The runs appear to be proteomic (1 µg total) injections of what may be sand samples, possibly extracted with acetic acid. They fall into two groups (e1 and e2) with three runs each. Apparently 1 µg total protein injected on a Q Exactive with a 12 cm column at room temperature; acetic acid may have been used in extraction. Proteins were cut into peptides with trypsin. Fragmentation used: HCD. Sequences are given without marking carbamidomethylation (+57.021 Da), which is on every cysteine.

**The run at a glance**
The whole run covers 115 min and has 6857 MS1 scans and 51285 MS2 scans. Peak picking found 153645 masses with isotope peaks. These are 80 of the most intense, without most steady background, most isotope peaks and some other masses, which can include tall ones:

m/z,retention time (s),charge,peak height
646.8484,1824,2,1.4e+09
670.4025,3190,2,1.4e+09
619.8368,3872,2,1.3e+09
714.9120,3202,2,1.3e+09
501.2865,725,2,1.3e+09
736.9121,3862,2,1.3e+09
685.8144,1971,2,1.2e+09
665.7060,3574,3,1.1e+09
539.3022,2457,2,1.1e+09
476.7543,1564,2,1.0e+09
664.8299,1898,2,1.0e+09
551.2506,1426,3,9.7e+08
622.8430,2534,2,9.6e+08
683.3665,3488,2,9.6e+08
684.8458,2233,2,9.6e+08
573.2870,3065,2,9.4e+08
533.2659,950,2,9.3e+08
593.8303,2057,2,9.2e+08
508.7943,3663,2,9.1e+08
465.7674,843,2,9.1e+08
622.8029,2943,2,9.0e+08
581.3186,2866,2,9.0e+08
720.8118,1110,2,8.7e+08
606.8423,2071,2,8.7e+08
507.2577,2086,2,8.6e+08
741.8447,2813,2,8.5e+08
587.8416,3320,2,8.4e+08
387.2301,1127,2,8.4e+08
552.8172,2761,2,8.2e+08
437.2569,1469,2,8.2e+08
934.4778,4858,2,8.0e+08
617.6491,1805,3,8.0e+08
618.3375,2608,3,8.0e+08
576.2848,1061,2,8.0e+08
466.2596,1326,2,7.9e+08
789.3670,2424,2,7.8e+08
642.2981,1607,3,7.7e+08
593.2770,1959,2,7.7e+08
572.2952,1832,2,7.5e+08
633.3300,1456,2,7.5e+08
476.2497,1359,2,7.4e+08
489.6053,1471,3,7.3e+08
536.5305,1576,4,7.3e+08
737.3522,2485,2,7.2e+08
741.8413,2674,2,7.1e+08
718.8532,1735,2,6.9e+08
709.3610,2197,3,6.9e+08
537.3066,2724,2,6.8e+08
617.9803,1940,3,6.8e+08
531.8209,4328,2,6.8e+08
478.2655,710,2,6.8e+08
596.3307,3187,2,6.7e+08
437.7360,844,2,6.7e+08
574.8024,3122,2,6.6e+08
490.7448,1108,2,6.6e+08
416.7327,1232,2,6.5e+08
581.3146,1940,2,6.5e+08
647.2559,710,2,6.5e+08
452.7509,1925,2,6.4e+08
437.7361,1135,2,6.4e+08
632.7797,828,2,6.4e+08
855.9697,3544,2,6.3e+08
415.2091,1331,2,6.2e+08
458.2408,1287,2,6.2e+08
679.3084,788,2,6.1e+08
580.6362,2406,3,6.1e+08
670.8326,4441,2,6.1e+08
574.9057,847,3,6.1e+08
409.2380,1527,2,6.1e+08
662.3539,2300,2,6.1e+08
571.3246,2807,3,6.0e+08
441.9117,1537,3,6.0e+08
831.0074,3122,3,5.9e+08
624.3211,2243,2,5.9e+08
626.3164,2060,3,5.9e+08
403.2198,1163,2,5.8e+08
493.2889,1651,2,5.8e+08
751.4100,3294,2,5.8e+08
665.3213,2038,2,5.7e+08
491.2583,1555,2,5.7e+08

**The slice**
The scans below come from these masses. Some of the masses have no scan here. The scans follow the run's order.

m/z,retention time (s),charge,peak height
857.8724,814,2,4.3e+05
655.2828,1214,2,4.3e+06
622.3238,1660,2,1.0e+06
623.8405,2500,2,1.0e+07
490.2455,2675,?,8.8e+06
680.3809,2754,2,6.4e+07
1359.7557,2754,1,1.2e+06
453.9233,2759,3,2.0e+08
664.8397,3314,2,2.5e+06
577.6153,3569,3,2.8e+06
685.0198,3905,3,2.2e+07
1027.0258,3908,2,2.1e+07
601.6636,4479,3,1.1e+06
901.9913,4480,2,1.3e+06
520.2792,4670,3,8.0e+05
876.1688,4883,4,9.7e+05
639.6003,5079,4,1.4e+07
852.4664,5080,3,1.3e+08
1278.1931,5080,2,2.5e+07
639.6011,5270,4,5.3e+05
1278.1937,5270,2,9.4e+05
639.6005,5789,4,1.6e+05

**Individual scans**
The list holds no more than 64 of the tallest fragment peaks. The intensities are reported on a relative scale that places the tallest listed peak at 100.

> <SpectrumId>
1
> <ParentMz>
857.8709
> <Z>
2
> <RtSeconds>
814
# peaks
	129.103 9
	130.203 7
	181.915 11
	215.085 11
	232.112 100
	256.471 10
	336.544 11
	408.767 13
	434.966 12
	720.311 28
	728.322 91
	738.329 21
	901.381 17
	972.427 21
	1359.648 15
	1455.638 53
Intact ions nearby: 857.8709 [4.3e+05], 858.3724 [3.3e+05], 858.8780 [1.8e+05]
Peak assignments:
738.329  y_7
972.427  y_9 +AY
1455.638  y_14
728.322  y_14++
129.103  y_1-H2O
720.311  y_7-H2O
232.112  a_2
Best match: CVPGSNQAYSSSNSEK
Certainty: 90%

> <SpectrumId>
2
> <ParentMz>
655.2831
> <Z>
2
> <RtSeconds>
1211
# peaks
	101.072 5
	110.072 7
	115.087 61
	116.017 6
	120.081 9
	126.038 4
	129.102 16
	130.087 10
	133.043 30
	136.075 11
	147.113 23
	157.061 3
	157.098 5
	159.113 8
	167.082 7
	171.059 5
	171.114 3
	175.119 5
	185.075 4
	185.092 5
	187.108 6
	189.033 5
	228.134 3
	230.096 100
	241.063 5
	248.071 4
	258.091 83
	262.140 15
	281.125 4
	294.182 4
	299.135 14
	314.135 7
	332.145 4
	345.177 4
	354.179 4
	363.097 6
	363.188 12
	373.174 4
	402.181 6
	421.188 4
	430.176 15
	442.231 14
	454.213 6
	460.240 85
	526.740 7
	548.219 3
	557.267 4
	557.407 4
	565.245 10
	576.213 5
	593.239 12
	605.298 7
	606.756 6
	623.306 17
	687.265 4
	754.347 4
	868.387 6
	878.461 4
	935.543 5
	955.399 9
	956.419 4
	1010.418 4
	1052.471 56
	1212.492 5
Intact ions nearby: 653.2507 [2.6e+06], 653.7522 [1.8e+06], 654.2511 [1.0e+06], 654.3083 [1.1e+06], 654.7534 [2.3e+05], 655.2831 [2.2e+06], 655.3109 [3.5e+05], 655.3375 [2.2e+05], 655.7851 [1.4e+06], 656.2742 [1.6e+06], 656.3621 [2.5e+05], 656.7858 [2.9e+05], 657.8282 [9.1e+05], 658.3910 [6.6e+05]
Peak assignments:
147.113  y_1 +K
262.140  y_2 +D
363.188  y_3 +T
460.240  y_4 +P
623.306  y_5 +Y
754.347  y_6 +M
868.387  y_7 +N
1052.471  y_9 +PS
526.740  y_9++
606.756  y_10++ +C
258.091  b_2 +PC
687.265  b_6
129.102  y_1-H2O
130.087  y_1-NH3
345.177  y_3-H2O
442.231  y_4-H2O
605.298  y_5-H2O
230.096  a_2
157.098  internal PS-CO
167.082  internal PS-H2O
185.092  internal PS
281.125  internal PSN-H2O
299.135  internal PSN
314.135  internal PTD
430.176  internal PSNM
593.239  internal PSNMY
133.043  C(cam) immonium
136.075  Y immonium
Best match: PCPSNMYPTDK
Certainty: 99%

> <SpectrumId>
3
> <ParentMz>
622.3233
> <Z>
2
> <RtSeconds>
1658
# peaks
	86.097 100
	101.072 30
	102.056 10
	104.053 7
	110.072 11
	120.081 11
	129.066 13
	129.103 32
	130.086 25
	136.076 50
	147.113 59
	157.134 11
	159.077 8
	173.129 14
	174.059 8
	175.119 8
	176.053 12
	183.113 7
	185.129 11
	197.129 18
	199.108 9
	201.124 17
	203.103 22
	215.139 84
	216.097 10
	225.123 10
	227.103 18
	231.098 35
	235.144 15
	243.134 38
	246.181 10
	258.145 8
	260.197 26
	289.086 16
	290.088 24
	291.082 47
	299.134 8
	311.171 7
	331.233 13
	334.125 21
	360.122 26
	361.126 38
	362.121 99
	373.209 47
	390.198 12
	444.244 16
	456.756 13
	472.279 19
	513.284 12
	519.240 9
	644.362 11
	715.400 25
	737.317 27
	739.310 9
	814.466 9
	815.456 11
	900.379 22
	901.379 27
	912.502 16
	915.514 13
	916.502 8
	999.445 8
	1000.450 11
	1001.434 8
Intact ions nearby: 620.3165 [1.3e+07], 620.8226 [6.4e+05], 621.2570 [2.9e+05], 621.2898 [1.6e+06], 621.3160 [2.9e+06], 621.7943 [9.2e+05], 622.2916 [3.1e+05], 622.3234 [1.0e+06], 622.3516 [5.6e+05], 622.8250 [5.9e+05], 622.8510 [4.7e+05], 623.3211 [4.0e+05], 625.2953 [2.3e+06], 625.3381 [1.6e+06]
Peak assignments:
147.113  y_1 +K
246.181  y_2 +V
472.279  y_4 +PE
815.456  y_7 +ELT
912.502  y_8 +P
456.756  y_8++
231.098  b_2 +TE
129.103  y_1-H2O
130.086  y_1-NH3
203.103  a_2
86.097  L/I immonium
102.056  E immonium
Best match: TETPELTPEVK
Certainty: 99%

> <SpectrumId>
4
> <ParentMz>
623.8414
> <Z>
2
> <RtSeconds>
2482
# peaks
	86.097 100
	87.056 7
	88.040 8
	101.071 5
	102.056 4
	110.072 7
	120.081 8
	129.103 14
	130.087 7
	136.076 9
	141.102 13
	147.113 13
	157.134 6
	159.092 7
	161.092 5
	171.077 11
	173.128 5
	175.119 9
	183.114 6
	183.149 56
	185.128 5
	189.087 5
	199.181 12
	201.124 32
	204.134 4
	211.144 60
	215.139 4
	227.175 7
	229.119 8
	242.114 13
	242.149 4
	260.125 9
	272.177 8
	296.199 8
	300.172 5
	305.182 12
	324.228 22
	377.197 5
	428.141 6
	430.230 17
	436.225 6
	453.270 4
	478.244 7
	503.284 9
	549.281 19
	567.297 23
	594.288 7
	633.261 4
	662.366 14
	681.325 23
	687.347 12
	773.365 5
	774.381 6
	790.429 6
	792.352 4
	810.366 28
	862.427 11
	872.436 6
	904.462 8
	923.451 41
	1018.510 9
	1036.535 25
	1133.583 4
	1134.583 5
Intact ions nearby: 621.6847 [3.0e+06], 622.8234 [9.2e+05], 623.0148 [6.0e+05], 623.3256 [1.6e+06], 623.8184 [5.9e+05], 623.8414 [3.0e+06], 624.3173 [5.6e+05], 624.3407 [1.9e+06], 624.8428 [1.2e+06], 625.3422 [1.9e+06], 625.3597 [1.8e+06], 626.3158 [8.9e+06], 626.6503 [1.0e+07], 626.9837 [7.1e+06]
Peak assignments:
147.113  y_1 +K
305.182  y_3 +GT
436.225  y_4 +M
594.288  y_6 +GT
681.325  y_7 +S
810.366  y_8 +E
923.451  y_9 +L
1036.535  y_10 +L
1133.583  y_11 +P
567.297  y_11++
211.144  b_2 +LP
324.228  b_3 +L
129.103  y_1-H2O
130.087  y_1-NH3
792.352  y_8-H2O
183.149  a_2
199.181  internal LL-CO
227.175  internal LL
453.270  internal PLLE
86.097  L/I immonium
102.056  E immonium
1134.583  y_11 isotope
Best match: LPLLESGTMGTK
Certainty: 99%
Probably co-isolated: TSALVDLDPEGK, 2+, precursor 622.82. Ions: b_2 189.087, y_2 204.134, b_3 260.125, y_4 430.230, y_7 773.365, y_8 872.436

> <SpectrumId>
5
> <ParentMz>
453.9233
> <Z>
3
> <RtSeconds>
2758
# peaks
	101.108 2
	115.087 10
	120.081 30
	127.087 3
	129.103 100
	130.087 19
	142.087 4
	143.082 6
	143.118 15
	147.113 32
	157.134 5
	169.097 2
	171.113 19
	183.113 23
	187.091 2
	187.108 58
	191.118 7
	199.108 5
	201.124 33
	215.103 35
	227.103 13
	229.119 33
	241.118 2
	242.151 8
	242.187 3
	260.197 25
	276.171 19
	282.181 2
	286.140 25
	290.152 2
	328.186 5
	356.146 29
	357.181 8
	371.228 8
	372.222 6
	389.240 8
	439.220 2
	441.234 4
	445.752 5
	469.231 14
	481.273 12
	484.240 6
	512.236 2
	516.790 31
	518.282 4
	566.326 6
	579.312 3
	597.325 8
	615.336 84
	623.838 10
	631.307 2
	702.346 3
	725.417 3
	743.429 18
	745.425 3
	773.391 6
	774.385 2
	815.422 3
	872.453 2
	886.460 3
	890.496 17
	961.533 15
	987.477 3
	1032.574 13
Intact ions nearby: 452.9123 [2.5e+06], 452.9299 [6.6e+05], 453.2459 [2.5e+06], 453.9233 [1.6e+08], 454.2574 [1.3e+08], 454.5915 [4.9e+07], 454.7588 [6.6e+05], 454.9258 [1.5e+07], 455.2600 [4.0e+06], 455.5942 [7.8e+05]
Peak assignments:
147.113  y_1 +K
260.197  y_2 +L
389.240  y_3 +E
518.282  y_4 +E
615.336  y_5 +P
743.429  y_6 +K
372.222  y_6++
890.496  y_7 +F
445.752  y_7++
961.533  y_8 +A
481.273  y_8++
1032.574  y_9 +A
516.790  y_9++
566.326  y_10++ +V
623.838  y_11++ +D
229.119  b_2 +LD
328.186  b_3 +V
745.425  b_7
129.103  y_1-H2O
130.087  y_1-NH3
242.187  y_2-H2O
371.228  y_3-H2O
597.325  y_5-H2O
725.417  y_6-H2O
201.124  a_2
115.087  internal AA-CO
143.082  internal AA
143.118  internal VA-CO
171.113  internal VA
187.108  internal DV-CO
199.108  internal PE-CO
215.103  internal DV
227.103  internal PE
242.151  internal VAA
276.171  internal FK
286.140  internal DVA
290.152  internal AAF
356.146  internal PEE
469.231  internal PEEL
484.240  internal KPEE
101.108  K immonium
120.081  F immonium
Best match: LDVAAFKPEELK
Certainty: 99%

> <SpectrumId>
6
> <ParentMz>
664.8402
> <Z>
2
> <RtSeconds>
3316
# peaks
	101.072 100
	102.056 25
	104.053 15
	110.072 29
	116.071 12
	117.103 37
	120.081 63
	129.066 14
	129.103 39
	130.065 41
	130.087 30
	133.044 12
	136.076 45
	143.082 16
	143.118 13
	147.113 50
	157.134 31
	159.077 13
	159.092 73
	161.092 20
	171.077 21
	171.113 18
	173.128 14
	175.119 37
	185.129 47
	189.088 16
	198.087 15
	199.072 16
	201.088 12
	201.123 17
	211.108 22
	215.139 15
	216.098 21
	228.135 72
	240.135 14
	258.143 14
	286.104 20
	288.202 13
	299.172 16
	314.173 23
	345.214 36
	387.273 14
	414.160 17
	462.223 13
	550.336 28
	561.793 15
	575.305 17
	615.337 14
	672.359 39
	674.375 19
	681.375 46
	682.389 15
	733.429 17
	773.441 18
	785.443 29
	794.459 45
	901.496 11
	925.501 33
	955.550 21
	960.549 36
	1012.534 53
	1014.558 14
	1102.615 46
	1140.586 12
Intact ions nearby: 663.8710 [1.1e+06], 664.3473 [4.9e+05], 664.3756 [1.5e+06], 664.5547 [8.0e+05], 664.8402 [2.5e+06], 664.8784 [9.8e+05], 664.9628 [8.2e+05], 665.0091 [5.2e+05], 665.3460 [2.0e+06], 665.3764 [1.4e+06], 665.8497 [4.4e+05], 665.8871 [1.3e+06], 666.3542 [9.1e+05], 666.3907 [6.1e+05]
Peak assignments:
175.119  y_1 +R
288.202  y_2 +I
387.273  y_3 +V
550.336  y_4 +Y
681.375  y_5 +M
794.459  y_6 +L
925.501  y_7 +M
1012.534  y_8 +S
1140.586  y_9 +Q
189.088  b_2 +TS
561.793  y_9-H2O++
171.077  b_2-H2O
161.092  a_2
101.072  Q immonium
104.053  M immonium
136.076  Y immonium
Best match: TSQSMLMYVIR
Certainty: 99%
Probably co-isolated: LAELQVVLDAEK, 2+, precursor 664.38. Ions: y_1 147.113, b_2 185.129, b_3 314.173, y_4 462.223, y_5 575.305, y_6 674.375, y_7 773.441, y_8 901.496

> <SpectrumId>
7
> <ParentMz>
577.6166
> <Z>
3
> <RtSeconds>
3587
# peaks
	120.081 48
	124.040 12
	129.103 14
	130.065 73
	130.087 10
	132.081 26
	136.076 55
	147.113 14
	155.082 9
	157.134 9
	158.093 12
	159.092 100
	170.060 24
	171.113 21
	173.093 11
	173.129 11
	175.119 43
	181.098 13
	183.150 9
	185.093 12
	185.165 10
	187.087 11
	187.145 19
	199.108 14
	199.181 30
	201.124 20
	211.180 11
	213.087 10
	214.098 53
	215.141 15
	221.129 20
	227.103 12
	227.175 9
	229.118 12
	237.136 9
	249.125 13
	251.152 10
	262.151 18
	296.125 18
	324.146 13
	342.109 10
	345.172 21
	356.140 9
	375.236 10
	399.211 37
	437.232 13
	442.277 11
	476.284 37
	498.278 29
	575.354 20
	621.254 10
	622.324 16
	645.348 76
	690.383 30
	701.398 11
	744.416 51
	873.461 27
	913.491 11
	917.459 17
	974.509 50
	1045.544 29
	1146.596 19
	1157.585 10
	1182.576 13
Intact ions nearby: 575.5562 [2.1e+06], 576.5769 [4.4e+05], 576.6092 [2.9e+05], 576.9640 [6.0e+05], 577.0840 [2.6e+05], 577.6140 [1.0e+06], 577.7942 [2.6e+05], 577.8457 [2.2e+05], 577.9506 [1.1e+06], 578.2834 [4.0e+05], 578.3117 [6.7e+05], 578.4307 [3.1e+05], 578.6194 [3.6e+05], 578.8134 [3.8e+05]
Peak assignments:
175.119  y_1 +R
262.151  y_2 +S
399.211  y_3 +H
498.278  y_4 +V
645.348  y_5 +F
744.416  y_6 +V
873.461  y_7 +E
437.232  y_7++
974.509  y_8 +T
1045.544  y_9 +A
1146.596  y_10 +T
622.324  y_11++ +P
158.093  y_1-NH3
345.172  a_2
155.082  internal TA-H2O
171.113  internal PT-CO
173.093  internal TA
181.098  internal PT-H2O
185.093  internal DP-CO
199.108  internal PT
201.124  internal EV-CO
213.087  internal DP
229.118  internal EV
237.136  internal VH
120.081  F immonium
159.092  W immonium
Best match: WWDPTATEVFVHSR
Certainty: 99%

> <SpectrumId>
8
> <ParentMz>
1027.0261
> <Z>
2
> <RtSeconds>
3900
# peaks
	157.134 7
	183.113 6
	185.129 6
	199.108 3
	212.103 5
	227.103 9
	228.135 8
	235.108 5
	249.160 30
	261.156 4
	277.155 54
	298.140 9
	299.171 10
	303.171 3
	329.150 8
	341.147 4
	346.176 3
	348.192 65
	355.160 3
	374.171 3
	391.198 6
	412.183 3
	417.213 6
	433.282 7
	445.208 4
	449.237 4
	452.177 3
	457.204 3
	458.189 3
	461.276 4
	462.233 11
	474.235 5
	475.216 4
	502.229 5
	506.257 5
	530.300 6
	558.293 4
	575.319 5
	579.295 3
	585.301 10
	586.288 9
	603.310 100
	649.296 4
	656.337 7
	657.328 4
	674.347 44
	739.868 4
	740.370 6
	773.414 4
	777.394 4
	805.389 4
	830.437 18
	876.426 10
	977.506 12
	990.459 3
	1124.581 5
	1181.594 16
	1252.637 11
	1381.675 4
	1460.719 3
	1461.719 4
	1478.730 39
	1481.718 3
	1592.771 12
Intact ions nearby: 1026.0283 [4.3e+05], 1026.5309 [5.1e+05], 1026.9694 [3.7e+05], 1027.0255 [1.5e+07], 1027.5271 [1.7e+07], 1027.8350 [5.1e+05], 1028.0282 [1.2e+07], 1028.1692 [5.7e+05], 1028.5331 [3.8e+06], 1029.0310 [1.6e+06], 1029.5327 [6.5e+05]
Peak assignments:
261.156  y_2 +NK
449.237  y_4 +TS
506.257  y_5 +G
603.310  y_6 +P
674.347  y_7 +A
773.414  y_8 +V
830.437  y_9 +G
977.506  y_10 +F
1124.581  y_11 +F
1181.594  y_12 +G
1252.637  y_13 +A
1381.675  y_14 +E
1478.730  y_15 +P
739.868  y_15++
1592.771  y_16 +N
277.155  b_2 +LY
348.192  b_3 +A
461.276  b_4 +I
575.319  b_5 +N
585.301  y_6-H2O
586.288  y_6-NH3
656.337  y_7-H2O
1460.719  y_15-H2O
558.293  b_5-NH3
249.160  a_2
433.282  a_4
157.134  internal AI-CO
185.129  internal AI
199.108  internal PE-CO
212.103  internal NP
227.103  internal PE
228.135  internal IN
235.108  internal YA
298.140  internal PEA
299.171  internal AIN
341.147  internal NPE
355.160  internal PEAG
412.183  internal NPEA
457.204  internal PGTSN
462.233  internal YAIN
502.229  internal PEAGF
649.296  internal PEAGFF
740.370  y_15++ isotope
1461.719  y_15-H2O isotope
Best match: LYAINPEAGFFGVAPGTSNK
Certainty: 98%

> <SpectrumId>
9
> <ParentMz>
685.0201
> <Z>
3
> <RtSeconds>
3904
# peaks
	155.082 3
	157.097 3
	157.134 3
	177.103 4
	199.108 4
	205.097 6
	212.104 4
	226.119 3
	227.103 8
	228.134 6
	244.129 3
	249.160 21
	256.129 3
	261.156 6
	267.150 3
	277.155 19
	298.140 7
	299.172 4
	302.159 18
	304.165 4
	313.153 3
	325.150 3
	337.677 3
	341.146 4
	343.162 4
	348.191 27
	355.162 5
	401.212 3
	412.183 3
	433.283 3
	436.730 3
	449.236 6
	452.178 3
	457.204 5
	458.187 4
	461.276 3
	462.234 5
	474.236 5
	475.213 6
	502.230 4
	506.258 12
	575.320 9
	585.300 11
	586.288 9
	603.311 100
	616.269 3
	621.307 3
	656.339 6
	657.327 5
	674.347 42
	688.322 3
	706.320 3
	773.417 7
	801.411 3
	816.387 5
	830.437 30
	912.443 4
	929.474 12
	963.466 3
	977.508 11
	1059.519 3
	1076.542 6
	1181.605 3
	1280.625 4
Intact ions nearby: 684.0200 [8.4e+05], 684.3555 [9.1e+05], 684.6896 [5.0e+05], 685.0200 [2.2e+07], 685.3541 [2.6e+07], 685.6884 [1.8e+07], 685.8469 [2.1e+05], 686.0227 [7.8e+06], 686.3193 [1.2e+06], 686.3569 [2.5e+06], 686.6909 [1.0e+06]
The same neutral mass as scan 8, at another charge and at about the same time. Shared peaks include that scan's y_4, y_5, y_6, y_7, y_8, y_9, y_10 and y_12.
Peak assignments:
261.156  y_2 +NK
449.236  y_4 +TS
506.258  y_5 +G
603.311  y_6 +P
302.159  y_6++
674.347  y_7 +A
337.677  y_7++
773.417  y_8 +V
830.437  y_9 +G
977.508  y_10 +F
1181.605  y_12 +GF
277.155  b_2 +LY
348.191  b_3 +A
461.276  b_4 +I
575.320  b_5 +N
801.411  b_7 +PE
929.474  b_9 +AG
1076.542  b_10 +F
1280.625  b_12 +FG
244.129  y_2-NH3
585.300  y_6-H2O
586.288  y_6-NH3
656.339  y_7-H2O
657.327  y_7-NH3
912.443  b_9-NH3
1059.519  b_10-NH3
249.160  a_2
433.283  a_4
155.082  internal PG
157.097  internal GV
177.103  internal GF-CO
199.108  internal PE-CO
205.097  internal GF
212.104  internal NP
226.119  internal APG
227.103  internal PE
228.134  internal IN
256.129  internal PGT
298.140  internal PEA
299.172  internal AIN
304.165  internal FGV
341.146  internal NPE
343.162  internal PGTS
355.162  internal PEAG
412.183  internal NPEA
457.204  internal PGTSN
462.234  internal YAIN
502.230  internal PEAGF
Best match: LYAINPEAGFFGVAPGTSNK
Certainty: 99%

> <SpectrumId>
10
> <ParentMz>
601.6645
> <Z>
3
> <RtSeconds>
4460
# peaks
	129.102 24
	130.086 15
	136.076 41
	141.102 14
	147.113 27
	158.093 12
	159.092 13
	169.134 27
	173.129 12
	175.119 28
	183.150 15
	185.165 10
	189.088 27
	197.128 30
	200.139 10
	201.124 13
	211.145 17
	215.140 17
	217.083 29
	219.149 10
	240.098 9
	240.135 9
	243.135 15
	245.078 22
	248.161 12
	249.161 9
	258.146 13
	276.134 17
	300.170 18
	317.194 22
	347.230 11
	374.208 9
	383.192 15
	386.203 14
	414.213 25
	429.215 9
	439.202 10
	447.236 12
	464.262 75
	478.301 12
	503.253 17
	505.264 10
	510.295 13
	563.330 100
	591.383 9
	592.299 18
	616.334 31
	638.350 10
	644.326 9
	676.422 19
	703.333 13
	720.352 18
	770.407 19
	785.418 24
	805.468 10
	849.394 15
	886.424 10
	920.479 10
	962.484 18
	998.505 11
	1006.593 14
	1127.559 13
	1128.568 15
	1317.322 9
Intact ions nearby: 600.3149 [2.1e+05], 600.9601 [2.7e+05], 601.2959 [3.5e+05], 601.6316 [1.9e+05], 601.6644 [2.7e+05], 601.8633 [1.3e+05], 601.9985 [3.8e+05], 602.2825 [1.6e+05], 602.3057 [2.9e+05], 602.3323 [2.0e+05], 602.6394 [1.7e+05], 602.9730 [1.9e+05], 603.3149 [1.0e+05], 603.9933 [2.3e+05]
Peak assignments:
175.119  y_1 +R
317.194  y_3 +AA
464.262  y_4 +F
563.330  y_5 +V
676.422  y_6 +I
805.468  y_7 +E
920.479  y_8 +D
211.145  b_2 +LP
616.334  b_5 +IYE
770.407  b_7 +PG
998.505  b_9 +LD
1127.559  b_10 +E
158.093  y_1-NH3
300.170  y_3-NH3
447.236  y_4-NH3
183.150  a_2
374.208  internal PIY
383.192  internal PGLD
503.253  internal PIYE
136.076  Y immonium
1128.568  b_10 isotope
Best match: LPIYEPGLDEIVFAAR
Certainty: 99%
Probably co-isolated: IWNLENDMFQYVTK, 3+, precursor 600.96. Ions: y_1 147.113, y_2 248.161, y_3 347.230, b_3 414.213, y_4 510.295, y_5 638.350, y_6 785.418

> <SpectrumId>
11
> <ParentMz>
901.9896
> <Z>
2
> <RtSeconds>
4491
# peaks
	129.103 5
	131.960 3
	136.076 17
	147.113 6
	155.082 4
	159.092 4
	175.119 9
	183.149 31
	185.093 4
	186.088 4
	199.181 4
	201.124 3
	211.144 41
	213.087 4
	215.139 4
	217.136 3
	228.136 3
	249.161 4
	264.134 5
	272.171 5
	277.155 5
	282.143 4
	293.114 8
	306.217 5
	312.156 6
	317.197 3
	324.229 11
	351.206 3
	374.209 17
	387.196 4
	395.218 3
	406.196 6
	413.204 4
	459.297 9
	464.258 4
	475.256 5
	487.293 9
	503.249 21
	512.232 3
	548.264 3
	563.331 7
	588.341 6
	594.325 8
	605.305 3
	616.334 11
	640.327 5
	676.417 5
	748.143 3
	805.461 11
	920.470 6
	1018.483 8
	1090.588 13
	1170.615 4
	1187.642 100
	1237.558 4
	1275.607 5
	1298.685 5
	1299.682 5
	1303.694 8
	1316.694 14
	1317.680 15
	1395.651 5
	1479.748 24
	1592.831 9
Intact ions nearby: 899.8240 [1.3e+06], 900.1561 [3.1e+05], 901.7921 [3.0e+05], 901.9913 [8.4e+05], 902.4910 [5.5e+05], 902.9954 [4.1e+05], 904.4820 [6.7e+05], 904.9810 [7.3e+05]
Same neutral mass as scan 10, at another charge. Recurring here: scan 10's b_2, b_5, y_1, y_3, y_4, y_5, y_6 and y_7.
Peak assignments:
175.119  y_1 +R
317.197  y_3 +AA
464.258  y_4 +F
563.331  y_5 +V
676.417  y_6 +I
805.461  y_7 +E
1090.588  y_10 +GLD
1187.642  y_11 +P
594.325  y_11++
1316.694  y_12 +E
1479.748  y_13 +Y
1592.831  y_14 +I
211.144  b_2 +LP
324.229  b_3 +I
487.293  b_4 +Y
616.334  b_5 +E
1170.615  y_11-NH3
1298.685  y_12-H2O
306.217  b_3-H2O
183.149  a_2
459.297  a_4
588.341  a_5
155.082  internal PG
249.161  internal IY-CO
277.155  internal IY
293.114  internal YE
374.209  internal PIY
406.196  internal IYE
503.249  internal PIYE
512.232  internal PGLDE
136.076  Y immonium
1299.682  y_12-H2O isotope
Best match: LPIYEPGLDEIVFAAR
Certainty: 99%

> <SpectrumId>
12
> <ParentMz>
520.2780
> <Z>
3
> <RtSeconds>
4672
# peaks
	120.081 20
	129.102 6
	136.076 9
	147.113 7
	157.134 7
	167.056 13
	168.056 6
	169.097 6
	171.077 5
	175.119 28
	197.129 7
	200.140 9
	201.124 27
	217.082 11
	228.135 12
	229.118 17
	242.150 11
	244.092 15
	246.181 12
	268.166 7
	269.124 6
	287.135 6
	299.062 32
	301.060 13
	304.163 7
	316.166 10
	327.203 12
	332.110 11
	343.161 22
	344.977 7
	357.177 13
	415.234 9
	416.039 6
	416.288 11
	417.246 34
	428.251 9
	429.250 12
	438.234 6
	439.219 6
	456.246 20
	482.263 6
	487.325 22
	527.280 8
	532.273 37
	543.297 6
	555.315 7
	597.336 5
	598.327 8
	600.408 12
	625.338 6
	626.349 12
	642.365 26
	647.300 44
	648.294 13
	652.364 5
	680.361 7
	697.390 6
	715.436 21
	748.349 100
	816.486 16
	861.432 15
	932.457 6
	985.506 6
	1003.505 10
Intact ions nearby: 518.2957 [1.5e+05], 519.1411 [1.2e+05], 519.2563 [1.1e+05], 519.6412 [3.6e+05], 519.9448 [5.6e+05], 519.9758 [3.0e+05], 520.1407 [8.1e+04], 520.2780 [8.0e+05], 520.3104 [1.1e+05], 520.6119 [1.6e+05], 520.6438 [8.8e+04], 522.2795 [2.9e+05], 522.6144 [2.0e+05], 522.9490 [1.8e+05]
Peak assignments:
175.119  y_1 +R
304.163  y_2 +E
417.246  y_3 +L
532.273  y_4 +D
647.300  y_5 +D
748.349  y_6 +T
861.432  y_7 +I
1003.505  y_9 +AA
229.118  b_2 +VE
343.161  b_3 +N
456.246  b_4 +L
555.315  b_5 +V
626.349  b_6 +A
697.390  b_7 +A
287.135  y_2-NH3
438.234  b_4-H2O
439.219  b_4-NH3
680.361  b_7-NH3
201.124  a_2
428.251  a_4
200.140  internal NL-CO
217.082  internal TD
228.135  internal NL
242.150  internal VAA
244.092  internal EN
327.203  internal NLV
332.110  internal TDD
357.177  internal ENL
Best match: VENLVAAITDDLER picked at isotope +1
Certainty: 99%

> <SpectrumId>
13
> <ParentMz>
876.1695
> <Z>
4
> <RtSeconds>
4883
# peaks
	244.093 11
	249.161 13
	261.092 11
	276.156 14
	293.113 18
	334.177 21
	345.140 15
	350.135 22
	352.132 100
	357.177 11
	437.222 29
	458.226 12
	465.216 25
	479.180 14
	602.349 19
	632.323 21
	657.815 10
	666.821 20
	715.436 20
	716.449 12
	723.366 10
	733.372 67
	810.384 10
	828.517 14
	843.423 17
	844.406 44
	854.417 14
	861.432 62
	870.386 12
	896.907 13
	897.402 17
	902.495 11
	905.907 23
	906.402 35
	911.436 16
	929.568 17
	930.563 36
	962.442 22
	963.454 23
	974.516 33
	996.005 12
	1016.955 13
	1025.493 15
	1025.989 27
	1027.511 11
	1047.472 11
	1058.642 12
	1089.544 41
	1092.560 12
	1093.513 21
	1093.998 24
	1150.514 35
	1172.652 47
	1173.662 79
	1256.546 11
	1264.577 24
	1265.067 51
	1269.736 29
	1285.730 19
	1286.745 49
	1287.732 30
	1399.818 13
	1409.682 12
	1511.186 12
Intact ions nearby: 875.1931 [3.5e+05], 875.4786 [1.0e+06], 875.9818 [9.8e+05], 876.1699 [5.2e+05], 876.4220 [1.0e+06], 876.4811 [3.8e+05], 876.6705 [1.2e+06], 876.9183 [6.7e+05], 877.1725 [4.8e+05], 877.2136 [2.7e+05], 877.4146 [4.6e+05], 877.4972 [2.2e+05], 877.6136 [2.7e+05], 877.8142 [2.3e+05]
Peak assignments:
276.156  y_2 +EK
632.323  y_5 +NEL
733.372  y_6 +T
861.432  y_7 +Q
974.516  y_8 +I
1089.544  y_9 +D
350.135  b_3 +DAY
479.180  b_4 +E
870.386  b_14++
905.907  b_15++ +A
962.442  b_16++ +I
1150.514  b_19++ +FDN
1264.577  b_21++ +LD
843.423  y_7-H2O
844.406  y_7-NH3
896.907  b_15-H2O++
897.402  b_15-NH3++
345.140  internal TNE
357.177  internal DIQ
458.226  internal DIQT
906.402  b_15++ isotope
Best match: DAYEPEWPDREHLTAIFDNLDIQTNELEK
Certainty: 90%
Probably co-isolated: MGYLIDQTILNELVK, 2+, precursor 875.48. Ions: b_3 352.132, b_4 465.216, y_5 602.349, y_6 715.436, y_7 828.517, y_8 929.568, y_10 1172.652, y_11 1285.730

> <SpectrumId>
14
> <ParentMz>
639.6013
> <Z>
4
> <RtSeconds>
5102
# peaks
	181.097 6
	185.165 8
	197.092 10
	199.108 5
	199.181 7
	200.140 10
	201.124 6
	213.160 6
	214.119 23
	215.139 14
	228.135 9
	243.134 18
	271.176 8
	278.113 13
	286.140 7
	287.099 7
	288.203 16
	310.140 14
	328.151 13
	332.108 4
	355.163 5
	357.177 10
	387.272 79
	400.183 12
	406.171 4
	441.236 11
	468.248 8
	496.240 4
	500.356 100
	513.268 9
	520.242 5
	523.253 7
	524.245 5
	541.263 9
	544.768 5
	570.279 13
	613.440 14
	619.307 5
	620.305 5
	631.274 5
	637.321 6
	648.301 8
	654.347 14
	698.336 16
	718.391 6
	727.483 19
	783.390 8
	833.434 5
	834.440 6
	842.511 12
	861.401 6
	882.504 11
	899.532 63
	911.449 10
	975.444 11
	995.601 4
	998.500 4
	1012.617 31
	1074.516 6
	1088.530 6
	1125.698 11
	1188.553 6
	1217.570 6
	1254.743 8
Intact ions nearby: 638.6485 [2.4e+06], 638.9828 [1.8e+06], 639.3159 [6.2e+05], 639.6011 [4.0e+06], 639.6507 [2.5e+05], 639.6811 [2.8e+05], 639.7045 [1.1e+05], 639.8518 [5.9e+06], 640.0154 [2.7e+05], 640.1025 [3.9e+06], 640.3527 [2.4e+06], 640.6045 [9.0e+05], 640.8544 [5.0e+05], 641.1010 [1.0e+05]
Peak assignments:
288.203  y_2 +IR
387.272  y_3 +V
500.356  y_4 +I
613.440  y_5 +L
727.483  y_6 +N
842.511  y_7 +D
899.532  y_8 +G
1012.617  y_9 +L
1125.698  y_10 +I
1254.743  y_11 +E
214.119  b_2 +VN
541.263  b_5 +PTE
654.347  b_6 +L
783.390  b_7 +E
911.449  b_8 +Q
1074.516  b_9 +Y
1188.553  b_10 +N
271.176  y_2-NH3
882.504  y_8-NH3
197.092  b_2-NH3
523.253  b_5-H2O
637.321  b_6-NH3
513.268  a_5
181.097  internal PT-H2O
185.165  internal IV-CO
199.108  internal PT
200.140  internal NI-CO
213.160  internal IV
215.139  internal EL-CO
228.135  internal NI
243.134  internal EL
278.113  internal YN
286.140  internal LGD
287.099  internal GDN
310.140  internal PTE-H2O
328.151  internal PTE
357.177  internal NIE
400.183  internal LGDN
406.171  internal QYN
441.236  internal PTEL
520.242  internal YNIE
570.279  internal PTELE
698.336  internal PTELEQ
Best match: VNPTELEQYNIEILGDNLIVIR
Certainty: 99%

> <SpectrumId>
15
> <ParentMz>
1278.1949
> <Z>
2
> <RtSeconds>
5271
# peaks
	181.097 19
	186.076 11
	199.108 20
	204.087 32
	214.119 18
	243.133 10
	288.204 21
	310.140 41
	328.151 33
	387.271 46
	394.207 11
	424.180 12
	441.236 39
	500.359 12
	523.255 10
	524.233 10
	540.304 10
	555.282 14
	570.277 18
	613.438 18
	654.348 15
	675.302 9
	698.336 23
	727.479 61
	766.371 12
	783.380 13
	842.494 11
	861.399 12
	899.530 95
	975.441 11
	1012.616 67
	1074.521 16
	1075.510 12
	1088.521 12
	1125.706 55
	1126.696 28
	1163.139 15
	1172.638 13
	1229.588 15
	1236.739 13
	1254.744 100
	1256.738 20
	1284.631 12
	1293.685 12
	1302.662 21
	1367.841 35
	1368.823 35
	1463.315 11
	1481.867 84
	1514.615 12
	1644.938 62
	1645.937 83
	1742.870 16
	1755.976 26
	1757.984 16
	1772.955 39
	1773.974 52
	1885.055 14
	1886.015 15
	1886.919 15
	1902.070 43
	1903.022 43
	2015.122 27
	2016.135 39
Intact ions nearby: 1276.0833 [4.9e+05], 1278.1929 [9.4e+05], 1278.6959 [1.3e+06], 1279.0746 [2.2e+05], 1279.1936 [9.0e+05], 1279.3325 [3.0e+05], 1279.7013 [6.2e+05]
Same neutral mass as scan 14, at another charge, but 3 min later. Shared peaks include that scan's y_4, y_5, y_6, y_7, y_8, y_9, y_10 and y_11.
Peak assignments:
288.204  y_2 +IR
387.271  y_3 +V
500.359  y_4 +I
613.438  y_5 +L
727.479  y_6 +N
842.494  y_7 +D
899.530  y_8 +G
1012.616  y_9 +L
1125.706  y_10 +I
1254.744  y_11 +E
1367.841  y_12 +I
1481.867  y_13 +N
1644.938  y_14 +Y
1902.070  y_16 +EQ
2015.122  y_17 +L
214.119  b_2 +VN
654.348  b_6
783.380  b_7 +E
1074.521  b_9 +QY
1236.739  y_11-H2O
1755.976  y_15-NH3
1163.139  y_20-NH3++
394.207  b_4-H2O
523.255  b_5-H2O
524.233  b_5-NH3
766.371  b_7-NH3
1284.631  b_11-NH3
181.097  internal PT-H2O
199.108  internal PT
243.133  internal EL
310.140  internal PTE-H2O
328.151  internal PTE
441.236  internal PTEL
570.277  internal PTELE
698.336  internal PTELEQ
1645.937  y_14 isotope
2016.135  y_17 isotope
Best match: VNPTELEQYNIEILGDNLIVIR
Certainty: 99%

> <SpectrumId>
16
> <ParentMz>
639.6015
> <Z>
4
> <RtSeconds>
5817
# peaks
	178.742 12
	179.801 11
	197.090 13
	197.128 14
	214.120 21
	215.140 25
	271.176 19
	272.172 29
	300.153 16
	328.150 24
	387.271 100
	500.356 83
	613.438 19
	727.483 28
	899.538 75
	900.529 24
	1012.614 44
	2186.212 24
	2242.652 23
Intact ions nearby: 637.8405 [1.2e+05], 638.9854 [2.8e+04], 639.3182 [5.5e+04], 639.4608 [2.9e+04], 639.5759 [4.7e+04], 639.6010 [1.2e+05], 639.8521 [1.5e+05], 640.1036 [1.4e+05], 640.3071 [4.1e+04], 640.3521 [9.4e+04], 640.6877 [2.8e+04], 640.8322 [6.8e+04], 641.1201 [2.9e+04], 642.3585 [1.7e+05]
The same precursor as scan 14, but 12 min later. Shared peaks include that scan's b_2, y_3, y_4, y_5, y_6, y_8 and y_9.
Peak assignments:
387.271  y_3 +VIR
500.356  y_4 +I
613.438  y_5 +L
727.483  y_6 +N
899.538  y_8 +GD
1012.614  y_9 +L
214.120  b_2 +VN
271.176  y_2-NH3
197.090  b_2-NH3
328.150  internal PTE
Best match: VNPTELEQYNIEILGDNLIVIR
Certainty: 90%

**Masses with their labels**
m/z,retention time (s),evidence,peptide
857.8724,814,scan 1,CVPGSNQAYSSSNSEK
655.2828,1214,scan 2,PCPSNMYPTDK
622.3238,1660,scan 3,TETPELTPEVK
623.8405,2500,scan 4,LPLLESGTMGTK
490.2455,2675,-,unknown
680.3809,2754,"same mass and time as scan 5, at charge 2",LDVAAFKPEELK
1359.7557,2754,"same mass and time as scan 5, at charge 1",LDVAAFKPEELK
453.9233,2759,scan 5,LDVAAFKPEELK
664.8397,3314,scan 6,TSQSMLMYVIR
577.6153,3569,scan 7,WWDPTATEVFVHSR
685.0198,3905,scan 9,LYAINPEAGFFGVAPGTSNK
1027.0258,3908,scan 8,LYAINPEAGFFGVAPGTSNK
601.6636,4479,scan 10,LPIYEPGLDEIVFAAR
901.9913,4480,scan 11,LPIYEPGLDEIVFAAR
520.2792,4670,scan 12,VENLVAAITDDLER picked at isotope +1
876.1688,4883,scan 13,DAYEPEWPDREHLTAIFDNLDIQTNELEK
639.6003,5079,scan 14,VNPTELEQYNIEILGDNLIVIR
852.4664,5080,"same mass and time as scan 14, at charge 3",VNPTELEQYNIEILGDNLIVIR
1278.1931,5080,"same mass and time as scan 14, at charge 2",VNPTELEQYNIEILGDNLIVIR
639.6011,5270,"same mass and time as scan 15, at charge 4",VNPTELEQYNIEILGDNLIVIR
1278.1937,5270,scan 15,VNPTELEQYNIEILGDNLIVIR
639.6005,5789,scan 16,VNPTELEQYNIEILGDNLIVIR